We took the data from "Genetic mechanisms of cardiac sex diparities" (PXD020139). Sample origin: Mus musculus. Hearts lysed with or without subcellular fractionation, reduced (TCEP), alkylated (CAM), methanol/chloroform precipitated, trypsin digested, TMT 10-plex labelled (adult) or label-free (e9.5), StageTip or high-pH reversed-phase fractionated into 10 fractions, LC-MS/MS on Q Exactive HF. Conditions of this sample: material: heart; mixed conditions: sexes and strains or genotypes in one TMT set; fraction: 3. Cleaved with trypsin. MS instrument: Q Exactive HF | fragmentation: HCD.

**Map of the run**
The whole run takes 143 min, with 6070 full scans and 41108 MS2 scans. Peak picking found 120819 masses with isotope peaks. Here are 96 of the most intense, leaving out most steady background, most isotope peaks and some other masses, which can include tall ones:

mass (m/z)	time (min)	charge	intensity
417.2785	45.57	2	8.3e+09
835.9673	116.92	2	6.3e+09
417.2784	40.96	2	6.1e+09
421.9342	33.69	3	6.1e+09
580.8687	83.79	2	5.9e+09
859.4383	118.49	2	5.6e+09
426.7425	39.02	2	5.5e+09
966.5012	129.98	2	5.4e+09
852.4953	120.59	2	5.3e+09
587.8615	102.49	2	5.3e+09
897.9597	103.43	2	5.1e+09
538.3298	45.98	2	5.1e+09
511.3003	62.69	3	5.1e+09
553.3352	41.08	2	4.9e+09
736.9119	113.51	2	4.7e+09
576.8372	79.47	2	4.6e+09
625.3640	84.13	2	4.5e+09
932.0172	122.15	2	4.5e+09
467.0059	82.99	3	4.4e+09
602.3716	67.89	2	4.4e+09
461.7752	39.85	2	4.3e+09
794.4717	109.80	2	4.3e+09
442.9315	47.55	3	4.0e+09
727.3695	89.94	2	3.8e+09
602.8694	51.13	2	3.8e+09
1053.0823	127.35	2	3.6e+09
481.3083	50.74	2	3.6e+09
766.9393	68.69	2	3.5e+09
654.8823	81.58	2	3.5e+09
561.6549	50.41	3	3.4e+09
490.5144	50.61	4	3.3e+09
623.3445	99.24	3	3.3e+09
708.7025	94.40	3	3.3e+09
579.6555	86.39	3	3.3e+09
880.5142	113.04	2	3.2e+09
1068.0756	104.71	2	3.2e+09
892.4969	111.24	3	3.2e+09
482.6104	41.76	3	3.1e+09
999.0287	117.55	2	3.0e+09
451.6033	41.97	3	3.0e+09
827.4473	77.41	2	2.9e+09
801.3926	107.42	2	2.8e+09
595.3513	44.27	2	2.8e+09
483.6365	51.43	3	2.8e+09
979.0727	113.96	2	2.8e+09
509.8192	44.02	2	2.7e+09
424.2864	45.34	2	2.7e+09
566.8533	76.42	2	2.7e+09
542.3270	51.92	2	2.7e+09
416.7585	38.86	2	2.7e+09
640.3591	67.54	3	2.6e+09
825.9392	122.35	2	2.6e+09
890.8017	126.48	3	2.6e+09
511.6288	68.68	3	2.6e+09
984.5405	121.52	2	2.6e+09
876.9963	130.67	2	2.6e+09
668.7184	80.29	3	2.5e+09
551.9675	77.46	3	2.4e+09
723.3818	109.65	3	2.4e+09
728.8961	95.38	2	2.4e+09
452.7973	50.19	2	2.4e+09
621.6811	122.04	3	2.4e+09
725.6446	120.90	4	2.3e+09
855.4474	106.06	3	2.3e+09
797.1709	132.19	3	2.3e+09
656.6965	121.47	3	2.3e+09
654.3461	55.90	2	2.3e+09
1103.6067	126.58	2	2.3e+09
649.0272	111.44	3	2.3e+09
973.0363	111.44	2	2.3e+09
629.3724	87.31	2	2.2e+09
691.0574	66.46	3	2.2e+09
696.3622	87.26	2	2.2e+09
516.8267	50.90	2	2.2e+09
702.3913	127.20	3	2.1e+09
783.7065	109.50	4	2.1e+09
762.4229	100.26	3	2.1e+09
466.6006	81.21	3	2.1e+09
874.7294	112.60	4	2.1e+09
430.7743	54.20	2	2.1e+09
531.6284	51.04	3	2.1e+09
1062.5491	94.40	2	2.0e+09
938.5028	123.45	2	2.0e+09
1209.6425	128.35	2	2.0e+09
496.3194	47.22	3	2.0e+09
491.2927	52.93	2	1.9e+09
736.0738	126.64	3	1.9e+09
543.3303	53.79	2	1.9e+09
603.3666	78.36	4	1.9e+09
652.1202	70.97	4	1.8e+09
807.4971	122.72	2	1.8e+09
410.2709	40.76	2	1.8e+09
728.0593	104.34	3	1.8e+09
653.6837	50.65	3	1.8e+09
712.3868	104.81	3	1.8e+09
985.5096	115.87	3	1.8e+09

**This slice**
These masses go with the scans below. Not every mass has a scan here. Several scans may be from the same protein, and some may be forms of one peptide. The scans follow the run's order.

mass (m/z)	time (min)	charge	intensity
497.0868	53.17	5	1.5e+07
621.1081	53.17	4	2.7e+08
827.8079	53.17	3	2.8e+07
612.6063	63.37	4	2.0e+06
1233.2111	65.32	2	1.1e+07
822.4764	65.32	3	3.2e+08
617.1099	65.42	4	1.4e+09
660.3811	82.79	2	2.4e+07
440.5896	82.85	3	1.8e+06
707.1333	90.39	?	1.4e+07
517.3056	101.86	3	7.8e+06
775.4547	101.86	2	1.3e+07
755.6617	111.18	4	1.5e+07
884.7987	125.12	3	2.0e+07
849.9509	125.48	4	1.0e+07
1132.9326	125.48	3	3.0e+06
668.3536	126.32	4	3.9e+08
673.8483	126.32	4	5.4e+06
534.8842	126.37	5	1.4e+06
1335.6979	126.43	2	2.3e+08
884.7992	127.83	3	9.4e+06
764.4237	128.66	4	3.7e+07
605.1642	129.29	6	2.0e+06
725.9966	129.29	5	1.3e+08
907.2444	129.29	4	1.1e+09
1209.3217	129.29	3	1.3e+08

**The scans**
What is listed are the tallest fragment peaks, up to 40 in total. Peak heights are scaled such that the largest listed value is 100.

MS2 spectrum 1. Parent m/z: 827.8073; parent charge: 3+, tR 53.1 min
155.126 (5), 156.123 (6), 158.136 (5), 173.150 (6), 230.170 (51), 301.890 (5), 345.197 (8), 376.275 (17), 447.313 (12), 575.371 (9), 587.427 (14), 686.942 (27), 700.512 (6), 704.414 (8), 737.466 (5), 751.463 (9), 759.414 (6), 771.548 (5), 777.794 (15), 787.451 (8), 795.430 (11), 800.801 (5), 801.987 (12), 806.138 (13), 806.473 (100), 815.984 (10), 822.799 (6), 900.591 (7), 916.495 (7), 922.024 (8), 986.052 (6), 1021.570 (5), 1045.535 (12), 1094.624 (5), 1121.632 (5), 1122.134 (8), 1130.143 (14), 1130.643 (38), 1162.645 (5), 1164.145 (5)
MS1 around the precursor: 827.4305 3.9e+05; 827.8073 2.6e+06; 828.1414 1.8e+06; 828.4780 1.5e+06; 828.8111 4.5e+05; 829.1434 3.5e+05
Fragment matches:
- whole tag, 230.170
- y1, 376.275
- y2, 447.313
- y3, 575.371
- b1, 587.427
- b6²⁺, 686.942
- b2, 700.512
- y4, 704.414
- b7²⁺, 751.463
- b3, 771.548
- y5-CH4SO, 787.451
- p-CH4SO³⁺, 806.473
- b8²⁺, 815.984
- b4, 900.591
- y6-CH4SO, 916.495
- y7-CH4SO, 1045.535
Likeliest peptide: [+229.1629]-K[+229.1629]LAEK[+229.1629]DEEM[+15.9949]EQAK[+229.1629] (prob. 99%)

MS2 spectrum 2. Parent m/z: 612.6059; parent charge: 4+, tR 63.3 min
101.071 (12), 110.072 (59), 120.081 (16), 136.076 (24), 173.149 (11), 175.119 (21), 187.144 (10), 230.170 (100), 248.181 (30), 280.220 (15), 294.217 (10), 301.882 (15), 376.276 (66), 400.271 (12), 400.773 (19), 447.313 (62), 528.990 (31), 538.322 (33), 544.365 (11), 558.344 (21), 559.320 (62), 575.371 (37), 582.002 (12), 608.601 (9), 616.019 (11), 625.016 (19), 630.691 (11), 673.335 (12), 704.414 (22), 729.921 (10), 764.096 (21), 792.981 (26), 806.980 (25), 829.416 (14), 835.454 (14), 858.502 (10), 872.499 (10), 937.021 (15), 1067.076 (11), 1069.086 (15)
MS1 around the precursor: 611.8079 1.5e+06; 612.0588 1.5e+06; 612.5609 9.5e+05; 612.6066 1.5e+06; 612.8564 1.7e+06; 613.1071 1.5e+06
Relative to scan 1, the neutral mass is about 34.01 Da lighter. The peaks in common include scan 1's y1, y2, y3 and y4.
Fragment matches:
- Q immonium, 101.071
- whole tag, 230.170
- b1²⁺, 294.217
- y1, 376.276
- y2, 447.313
- b8³⁺, 538.322
- y3-NH3, 558.344
- y3, 575.371
- b9³⁺, 582.002
- b10³⁺, 625.016
- y4, 704.414
- b8²⁺, 806.980
- y5, 835.454
- b9²⁺, 872.499
- b10²⁺, 937.021
Likeliest peptide: [+229.1629]-K[+229.1629]LAEK[+229.1629]D[-18.0106]EEMEQAK[+229.1629] (prob. 65%) or [+229.1629]-K[+229.1629]LAEK[+229.1629]DEE[-18.0106]MEQAK[+229.1629] (prob. 5%) or [+229.1629]-K[+229.1629]LAE[-18.0106]K[+229.1629]DEEMEQAK[+229.1629] (prob. 5%) or [+229.1629]-K[+229.1629]LAEK[+229.1629]DE[-18.0106]EMEQAK[+229.1629] (prob. 5%)
Too few site-determining ions to place the modification firmly.

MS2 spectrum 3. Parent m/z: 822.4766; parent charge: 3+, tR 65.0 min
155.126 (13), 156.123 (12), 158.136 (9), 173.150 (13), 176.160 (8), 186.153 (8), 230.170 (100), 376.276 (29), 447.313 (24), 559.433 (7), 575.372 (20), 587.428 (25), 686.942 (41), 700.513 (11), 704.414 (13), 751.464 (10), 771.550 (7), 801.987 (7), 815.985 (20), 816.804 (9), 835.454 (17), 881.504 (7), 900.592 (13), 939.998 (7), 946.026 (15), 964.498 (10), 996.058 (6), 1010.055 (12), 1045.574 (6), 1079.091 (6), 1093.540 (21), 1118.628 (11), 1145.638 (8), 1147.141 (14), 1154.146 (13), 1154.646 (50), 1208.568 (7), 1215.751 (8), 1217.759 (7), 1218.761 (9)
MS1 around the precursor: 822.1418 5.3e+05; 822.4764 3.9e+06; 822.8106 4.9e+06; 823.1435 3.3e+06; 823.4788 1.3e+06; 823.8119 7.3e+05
Relative to scan 1, the neutral mass is about 15.99 Da lighter. The peaks in common include that scan's b4, b6²⁺, b7²⁺, b8²⁺, y1, y2, y3 and y4.
Fragment matches:
- whole tag, 230.170
- y1, 376.276
- y2, 447.313
- a1, 559.433
- y3, 575.372
- b1, 587.428
- b6²⁺, 686.942
- b2, 700.513
- y4, 704.414
- b7²⁺, 751.464
- b3, 771.550
- b8²⁺, 815.985
- p-NH3³⁺, 816.804
- y5, 835.454
- b9²⁺, 881.504
- b4, 900.592
- y12²⁺, 939.998
- b10²⁺, 946.026
- y6, 964.498
- b11²⁺, 1010.055
- b12²⁺, 1045.574
- y7, 1093.540
- y8, 1208.568
Likeliest peptide: [+229.1629]-K[+229.1629]LAEK[+229.1629]DEEMEQAK[+229.1629] (prob. 99%)

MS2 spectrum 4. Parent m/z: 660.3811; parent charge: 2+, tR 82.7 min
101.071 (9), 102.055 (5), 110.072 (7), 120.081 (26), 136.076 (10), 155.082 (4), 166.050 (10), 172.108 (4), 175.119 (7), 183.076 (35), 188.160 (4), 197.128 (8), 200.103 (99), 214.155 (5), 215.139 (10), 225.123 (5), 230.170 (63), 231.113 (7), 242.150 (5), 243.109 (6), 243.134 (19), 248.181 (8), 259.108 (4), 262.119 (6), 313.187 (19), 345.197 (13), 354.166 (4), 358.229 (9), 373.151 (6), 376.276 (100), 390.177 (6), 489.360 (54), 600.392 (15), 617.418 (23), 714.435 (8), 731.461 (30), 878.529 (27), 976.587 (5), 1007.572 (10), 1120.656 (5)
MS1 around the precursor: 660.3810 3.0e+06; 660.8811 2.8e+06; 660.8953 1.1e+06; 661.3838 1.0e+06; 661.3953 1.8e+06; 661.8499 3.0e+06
Fragment matches:
- Q immonium, 101.071
- E immonium, 102.055
- F immonium, 120.081
- a2, 172.108
- b2-NH3, 183.076
- b2, 200.103
- internal QL-CO, 214.155
- internal LE-CO, 215.139
- internal LE-H2O, 225.123
- whole tag, 230.170
- internal QL, 242.150
- internal NQ, 243.109
- internal LE, 243.134
- internal FN, 262.119
- b3, 313.187
- y1, 376.276
- internal FNQ, 390.177
- y2, 489.360
- y3-NH3, 600.392
- y3, 617.418
- y4-NH3, 714.435
- y4, 731.461
- y5, 878.529
- y6, 1007.572
- y7, 1120.656
Likeliest peptide: AQLEFNQIK[+229.1629] (prob. 99%)

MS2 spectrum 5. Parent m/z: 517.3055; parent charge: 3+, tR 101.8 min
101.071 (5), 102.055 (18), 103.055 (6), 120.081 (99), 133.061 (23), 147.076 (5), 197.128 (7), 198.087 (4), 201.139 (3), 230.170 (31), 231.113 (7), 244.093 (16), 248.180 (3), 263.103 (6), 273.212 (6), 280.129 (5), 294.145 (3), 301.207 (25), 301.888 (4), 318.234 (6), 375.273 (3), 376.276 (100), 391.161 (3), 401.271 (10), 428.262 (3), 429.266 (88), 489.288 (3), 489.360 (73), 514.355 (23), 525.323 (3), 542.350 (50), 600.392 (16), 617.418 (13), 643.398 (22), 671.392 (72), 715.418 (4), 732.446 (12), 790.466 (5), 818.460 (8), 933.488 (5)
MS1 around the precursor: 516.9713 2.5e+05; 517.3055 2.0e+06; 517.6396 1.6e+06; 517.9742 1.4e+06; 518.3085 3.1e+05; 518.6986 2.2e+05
Compared with scan 4, the neutral mass is about 230.15 Da heavier. The peaks in common include scan 4's y1, y2 and y3.
Fragment matches:
- Q immonium, 101.071
- E immonium, 102.055
- F immonium, 120.081
- whole tag, 230.170
- internal N[+0.9840]Q, 244.093
- internal FN[+0.9840], 263.103
- a1, 273.212
- b1, 301.207
- y1, 376.276
- internal FN[+0.9840]Q, 391.161
- a2, 401.271
- b2, 429.266
- y2, 489.360
- a3, 514.355
- b3-NH3, 525.323
- b3, 542.350
- y3-NH3, 600.392
- y3, 617.418
- a4, 643.398
- b4, 671.392
- y4-NH3, 715.418
- y4, 732.446
- a5, 790.466
- b5, 818.460
- b6, 933.488
Likeliest peptide: [+229.1629]-AQLEFN[+0.9840]QIK[+229.1629] (prob. 99%)

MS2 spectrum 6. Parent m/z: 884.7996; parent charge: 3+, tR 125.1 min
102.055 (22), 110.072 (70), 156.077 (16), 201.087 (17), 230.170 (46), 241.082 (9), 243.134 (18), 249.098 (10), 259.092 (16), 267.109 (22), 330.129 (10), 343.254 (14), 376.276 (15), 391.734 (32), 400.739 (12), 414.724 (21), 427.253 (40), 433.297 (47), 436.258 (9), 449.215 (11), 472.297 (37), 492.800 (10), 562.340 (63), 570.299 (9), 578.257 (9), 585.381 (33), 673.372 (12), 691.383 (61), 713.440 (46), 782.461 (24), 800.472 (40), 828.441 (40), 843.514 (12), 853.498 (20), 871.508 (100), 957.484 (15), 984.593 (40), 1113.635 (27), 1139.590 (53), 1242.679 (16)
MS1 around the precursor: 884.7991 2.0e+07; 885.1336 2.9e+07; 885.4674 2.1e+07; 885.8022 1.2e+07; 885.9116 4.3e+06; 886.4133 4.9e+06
Fragment matches:
- E immonium, 102.055
- H immonium, 110.072
- internal EA, 201.087
- whole tag, 230.170
- internal EE-H2O, 241.082
- internal EL, 243.134
- internal EH-H2O, 249.098
- internal EE, 259.092
- internal EH, 267.109
- internal EEA, 330.129
- b1, 343.254
- y1, 376.276
- y5²⁺, 414.724
- y2, 433.297
- internal S[-18.0106]LEH, 449.215
- b2, 472.297
- y3, 562.340
- y8²⁺, 570.299
- b3, 585.381
- y4-H2O, 673.372
- y4, 691.383
- b4, 713.440
- b5-H2O, 782.461
- b5, 800.472
- y5, 828.441
- a6, 843.514
- b6-H2O, 853.498
- b6, 871.508
- y6, 957.484
- b7, 984.593
- b8, 1113.635
- y8, 1139.590
- b9, 1242.679
Likeliest peptide: [+229.1629]-LELQSALEEAEAS[-18.0106]LEHEEGK[+229.1629] (prob. 85%)

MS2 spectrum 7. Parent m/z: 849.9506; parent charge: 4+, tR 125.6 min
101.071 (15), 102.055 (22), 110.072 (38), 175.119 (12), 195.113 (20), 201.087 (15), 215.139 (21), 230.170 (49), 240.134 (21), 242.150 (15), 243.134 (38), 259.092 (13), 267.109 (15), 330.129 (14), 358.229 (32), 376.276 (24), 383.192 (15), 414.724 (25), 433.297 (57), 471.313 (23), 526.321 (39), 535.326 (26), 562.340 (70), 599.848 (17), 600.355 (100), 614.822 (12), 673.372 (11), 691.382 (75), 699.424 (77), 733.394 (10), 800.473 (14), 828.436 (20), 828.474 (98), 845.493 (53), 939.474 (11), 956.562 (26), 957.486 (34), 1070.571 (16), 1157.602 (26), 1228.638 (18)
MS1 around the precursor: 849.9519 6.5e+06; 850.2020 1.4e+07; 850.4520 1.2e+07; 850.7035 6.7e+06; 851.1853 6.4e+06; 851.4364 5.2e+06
Relative to scan 6, the neutral mass is about 744.40 Da heavier. Shared peaks include scan 6's y1, y2, y3, y4, y5, y5²⁺ and y6.
Fragment matches:
- a1, 101.071
- E immonium, 102.055
- H immonium, 110.072
- internal EA, 201.087
- internal LE-CO, 215.139
- whole tag, 230.170
- b2, 242.150
- internal LE, 243.134
- internal EE, 259.092
- internal EH, 267.109
- internal EEA, 330.129
- y1, 376.276
- y5²⁺, 414.724
- y2, 433.297
- b7-H2O²⁺, 526.321
- b7²⁺, 535.326
- y3, 562.340
- b8²⁺, 599.848
- y9²⁺, 614.822
- y4-H2O, 673.372
- y4, 691.382
- y5, 828.436
- y6-H2O, 939.474
- b6, 956.562
- y6, 957.486
- y7, 1070.571
- y8, 1157.602
- y9, 1228.638
Likeliest peptide: QLEVEK[+229.1629]LELQSALEEAEASLEHEEGK[+229.1629] (prob. 99%)

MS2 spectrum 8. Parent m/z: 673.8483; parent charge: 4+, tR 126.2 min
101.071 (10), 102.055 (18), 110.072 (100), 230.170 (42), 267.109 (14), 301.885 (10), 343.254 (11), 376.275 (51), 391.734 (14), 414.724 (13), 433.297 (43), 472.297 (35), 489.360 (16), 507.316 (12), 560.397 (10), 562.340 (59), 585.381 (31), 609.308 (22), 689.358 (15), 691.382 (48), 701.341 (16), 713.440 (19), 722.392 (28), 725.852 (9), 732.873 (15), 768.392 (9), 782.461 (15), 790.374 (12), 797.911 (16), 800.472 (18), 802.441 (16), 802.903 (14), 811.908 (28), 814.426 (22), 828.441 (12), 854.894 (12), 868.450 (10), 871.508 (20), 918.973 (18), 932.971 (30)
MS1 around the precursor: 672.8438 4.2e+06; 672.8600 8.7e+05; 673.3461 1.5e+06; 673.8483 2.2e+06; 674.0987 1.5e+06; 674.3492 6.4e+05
Against scan 6, this peptide measures about 39.99 Da heavier. The peaks in common include scan 6's b5, b6, y1, y2, y3, y4, y5 and y5²⁺.
Fragment matches:
- Q immonium, 101.071
- E immonium, 102.055
- H immonium, 110.072
- whole tag, 230.170
- internal EH, 267.109
- b1, 343.254
- y1, 376.275
- y5²⁺, 414.724
- y2, 433.297
- b2, 472.297
- y3, 562.340
- b3, 585.381
- y4, 691.382
- b4, 713.440
- y11²⁺, 725.852
- b5-H2O, 782.461
- y12²⁺, 790.374
- b5, 800.472
- y5, 828.441
- y13²⁺, 854.894
- b6, 871.508
Likeliest peptide: [+229.1629]-LELQSALEEAEASLEHEEGK[+229.1629] and a sodium ion in place of a proton (+21.982 Da), position not fixed by the fragments (prob. 90%)

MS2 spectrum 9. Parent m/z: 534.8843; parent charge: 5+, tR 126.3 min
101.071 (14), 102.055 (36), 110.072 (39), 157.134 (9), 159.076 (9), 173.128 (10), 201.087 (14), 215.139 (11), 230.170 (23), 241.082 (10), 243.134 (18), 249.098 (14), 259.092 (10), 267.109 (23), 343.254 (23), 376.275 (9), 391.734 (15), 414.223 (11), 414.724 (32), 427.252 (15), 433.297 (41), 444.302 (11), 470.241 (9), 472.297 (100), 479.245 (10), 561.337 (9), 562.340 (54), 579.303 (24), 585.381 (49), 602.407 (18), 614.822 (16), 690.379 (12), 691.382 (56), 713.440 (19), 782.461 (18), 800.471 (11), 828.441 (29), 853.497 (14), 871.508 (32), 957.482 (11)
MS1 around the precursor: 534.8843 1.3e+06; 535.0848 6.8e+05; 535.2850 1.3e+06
Compared with scan 6, this peptide measures about 18.01 Da heavier. The peaks in common include scan 6's b6, y1, y2, y3, y4, y5, y5²⁺ and y6. Moved by the same mass, divided by the ion's charge: that scan's y8²⁺ to 579.303.
Fragment matches:
- Q immonium, 101.071
- E immonium, 102.055
- H immonium, 110.072
- internal SA, 159.076
- internal EA, 201.087
- internal EL-CO, 215.139
- whole tag, 230.170
- internal EE-H2O, 241.082
- internal EL, 243.134
- internal EH-H2O, 249.098
- internal EE, 259.092
- internal EH, 267.109
- b1, 343.254
- y1, 376.275
- y5²⁺, 414.724
- y2, 433.297
- a2, 444.302
- y6-H2O²⁺, 470.241
- b2, 472.297
- y6²⁺, 479.245
- y3, 562.340
- y8²⁺, 579.303
- b3, 585.381
- y9²⁺, 614.822
- y4, 691.382
- b4, 713.440
- b5-H2O, 782.461
- b5, 800.471
- y5, 828.441
- b6-H2O, 853.497
- b6, 871.508
- y6, 957.482
Likeliest peptide: [+229.1629]-LELQSALEEAEASLEHEEGK[+229.1629] (prob. 99%)

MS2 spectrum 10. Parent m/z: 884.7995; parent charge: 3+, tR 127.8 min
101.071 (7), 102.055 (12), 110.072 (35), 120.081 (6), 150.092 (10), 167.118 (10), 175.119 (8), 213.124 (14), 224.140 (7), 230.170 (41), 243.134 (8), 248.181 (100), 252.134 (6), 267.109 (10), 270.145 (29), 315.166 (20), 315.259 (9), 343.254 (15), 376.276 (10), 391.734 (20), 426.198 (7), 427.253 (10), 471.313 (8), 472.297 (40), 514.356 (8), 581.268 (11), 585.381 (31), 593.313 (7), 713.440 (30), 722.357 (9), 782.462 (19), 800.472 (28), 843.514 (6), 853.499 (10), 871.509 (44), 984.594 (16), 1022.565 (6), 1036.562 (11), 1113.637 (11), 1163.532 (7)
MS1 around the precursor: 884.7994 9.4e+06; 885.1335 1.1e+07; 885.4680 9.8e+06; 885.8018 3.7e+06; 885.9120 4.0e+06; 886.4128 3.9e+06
Fragment matches: no ion series assigned
Likeliest peptide: unidentified

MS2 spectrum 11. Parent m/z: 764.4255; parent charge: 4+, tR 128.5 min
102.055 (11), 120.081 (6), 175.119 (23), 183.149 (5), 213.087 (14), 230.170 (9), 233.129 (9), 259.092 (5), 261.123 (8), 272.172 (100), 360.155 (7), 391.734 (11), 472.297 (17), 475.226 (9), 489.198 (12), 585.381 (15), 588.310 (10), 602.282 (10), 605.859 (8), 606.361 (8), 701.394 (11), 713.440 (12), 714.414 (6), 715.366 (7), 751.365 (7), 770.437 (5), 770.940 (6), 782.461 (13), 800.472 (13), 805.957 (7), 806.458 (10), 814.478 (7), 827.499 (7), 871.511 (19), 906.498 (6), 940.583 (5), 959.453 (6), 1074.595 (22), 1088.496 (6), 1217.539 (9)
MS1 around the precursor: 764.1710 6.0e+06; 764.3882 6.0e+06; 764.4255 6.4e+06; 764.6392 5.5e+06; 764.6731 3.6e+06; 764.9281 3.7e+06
Fragment matches:
- E immonium, 102.055
- y1, 175.119
- whole tag, 230.170
- b2, 472.297
- b3, 585.381
- y8²⁺, 605.859
- y8²⁺ isotope, 606.361
- b4, 713.440
- y11²⁺, 770.437
- y11²⁺ isotope, 770.940
- b5-H2O, 782.461
- b5, 800.472
- y12²⁺, 805.957
- y12²⁺ isotope, 806.458
- b6, 871.511
Likeliest peptide: [+229.1629]-LELQSALEEAEASLEHEEGK[+229.1629]ILR with an M+2 precursor (prob. 90%)

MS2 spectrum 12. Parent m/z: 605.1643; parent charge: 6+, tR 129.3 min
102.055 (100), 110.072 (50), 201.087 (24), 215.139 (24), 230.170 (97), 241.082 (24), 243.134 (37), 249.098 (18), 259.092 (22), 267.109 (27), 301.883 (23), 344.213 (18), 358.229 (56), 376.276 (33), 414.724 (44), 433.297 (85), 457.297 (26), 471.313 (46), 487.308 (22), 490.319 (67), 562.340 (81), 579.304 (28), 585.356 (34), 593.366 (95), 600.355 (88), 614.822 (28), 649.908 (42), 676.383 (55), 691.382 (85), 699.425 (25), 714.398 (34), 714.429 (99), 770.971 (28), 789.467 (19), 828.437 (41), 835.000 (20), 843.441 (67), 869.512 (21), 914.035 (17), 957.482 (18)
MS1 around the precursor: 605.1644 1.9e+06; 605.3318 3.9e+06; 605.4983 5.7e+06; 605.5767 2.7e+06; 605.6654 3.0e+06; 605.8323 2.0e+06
Relative to scan 7, this peptide measures about 229.17 Da heavier. Recurring here: that scan's y1, y2, y3, y4, y5, y5²⁺, y6 and y9²⁺. Moved by the same mass, divided by the ion's charge: that scan's b2 to 471.313, b7²⁺ to 649.908, b8²⁺ to 714.429.
Fragment matches:
- E immonium, 102.055
- H immonium, 110.072
- internal EA, 201.087
- internal LE-CO, 215.139
- whole tag, 230.170
- internal EE-H2O, 241.082
- internal LE, 243.134
- internal EH-H2O, 249.098
- internal EE, 259.092
- internal EH, 267.109
- b1, 358.229
- y1, 376.276
- y5²⁺, 414.724
- y2, 433.297
- b2, 471.313
- internal EK[+229.1629], 487.308
- y3, 562.340
- y8²⁺, 579.304
- b6²⁺, 593.366
- b3, 600.355
- y9²⁺, 614.822
- b7²⁺, 649.908
- y4, 691.382
- b4, 699.425
- b8²⁺, 714.429
- b9²⁺, 770.971
- y5, 828.437
- b10²⁺, 835.000
- b11-H2O²⁺, 869.512
- b12²⁺, 914.035
- y6, 957.482
Likeliest peptide: [+229.1629]-QLEVEK[+229.1629]LELQSALEEAEASLEHEEGK[+229.1629] (prob. 99%)
Apparently also in the isolation window: [+229.1629]-NLQEEISDLTEQLGEGGK[+229.1629], 4+, precursor 605.33. Ions: b2 457.297, y3 490.319, b3 585.356, y5 676.383, b4 714.398, y6 789.467, b5 843.441

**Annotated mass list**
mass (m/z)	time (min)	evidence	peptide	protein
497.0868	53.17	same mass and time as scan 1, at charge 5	[+229.1629]-K[+229.1629]LAEK[+229.1629]DEEM[+15.9949]EQAK[+229.1629]	Myh6 (or a close relative)
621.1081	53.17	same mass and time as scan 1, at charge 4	[+229.1629]-K[+229.1629]LAEK[+229.1629]DEEM[+15.9949]EQAK[+229.1629]	Myh6 (or a close relative)
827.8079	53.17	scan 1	[+229.1629]-K[+229.1629]LAEK[+229.1629]DEEM[+15.9949]EQAK[+229.1629]	Myh6 (or a close relative)
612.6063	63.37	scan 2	[+229.1629]-K[+229.1629]LAEK[+229.1629]D[-18.0106]EEMEQAK[+229.1629] (site uncertain)	Myh6 (or a close relative)
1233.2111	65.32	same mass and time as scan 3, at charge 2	[+229.1629]-K[+229.1629]LAEK[+229.1629]DEEMEQAK[+229.1629]	Myh6 (or a close relative)
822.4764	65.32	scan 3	[+229.1629]-K[+229.1629]LAEK[+229.1629]DEEMEQAK[+229.1629]	Myh6 (or a close relative)
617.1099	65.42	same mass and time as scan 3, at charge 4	[+229.1629]-K[+229.1629]LAEK[+229.1629]DEEMEQAK[+229.1629]	Myh6 (or a close relative)
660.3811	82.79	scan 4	AQLEFNQIK[+229.1629]	Myh6 (or a close relative)
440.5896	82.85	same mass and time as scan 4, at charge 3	AQLEFNQIK[+229.1629]	Myh6 (or a close relative)
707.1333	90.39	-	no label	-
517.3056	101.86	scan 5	[+229.1629]-AQLEFN[+0.9840]QIK[+229.1629]	Myh6 (or a close relative)
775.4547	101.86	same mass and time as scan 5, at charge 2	[+229.1629]-AQLEFN[+0.9840]QIK[+229.1629]	Myh6 (or a close relative)
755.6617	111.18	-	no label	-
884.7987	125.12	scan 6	[+229.1629]-LELQSALEEAEAS[-18.0106]LEHEEGK[+229.1629]	Myh6 (or a close relative)
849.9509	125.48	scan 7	QLEVEK[+229.1629]LELQSALEEAEASLEHEEGK[+229.1629]	Myh6
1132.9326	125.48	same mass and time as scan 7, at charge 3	QLEVEK[+229.1629]LELQSALEEAEASLEHEEGK[+229.1629]	Myh6
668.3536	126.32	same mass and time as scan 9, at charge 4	[+229.1629]-LELQSALEEAEASLEHEEGK[+229.1629]	Myh6 (or a close relative)
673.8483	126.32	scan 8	[+229.1629]-LELQSALEEAEASLEHEEGK[+229.1629] and a sodium ion in place of a proton (+21.982 Da), position not fixed by the fragments	Myh6 (or a close relative)
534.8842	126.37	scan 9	[+229.1629]-LELQSALEEAEASLEHEEGK[+229.1629]	Myh6 (or a close relative)
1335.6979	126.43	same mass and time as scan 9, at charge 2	[+229.1629]-LELQSALEEAEASLEHEEGK[+229.1629]	Myh6 (or a close relative)
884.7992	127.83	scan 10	no label	-
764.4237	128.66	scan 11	[+229.1629]-LELQSALEEAEASLEHEEGK[+229.1629]ILR with an M+2 precursor	Myh6 (or a close relative)
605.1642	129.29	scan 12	[+229.1629]-QLEVEK[+229.1629]LELQSALEEAEASLEHEEGK[+229.1629]	Myh6
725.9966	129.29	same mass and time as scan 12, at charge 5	[+229.1629]-QLEVEK[+229.1629]LELQSALEEAEASLEHEEGK[+229.1629]	Myh6
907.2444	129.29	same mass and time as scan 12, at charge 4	[+229.1629]-QLEVEK[+229.1629]LELQSALEEAEASLEHEEGK[+229.1629]	Myh6
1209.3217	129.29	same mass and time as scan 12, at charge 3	[+229.1629]-QLEVEK[+229.1629]LELQSALEEAEASLEHEEGK[+229.1629]	Myh6

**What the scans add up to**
- Scans 1, 2, 3, 4, 5, 6, 7, 8, 9, 11 and 12: 5 peptides of Myosin-6 (Myh6, Q02566). These scans cover residues 1534-1571 and 1577-1589 of its 1938 residues. 4 of the peptides could also come from a close relative.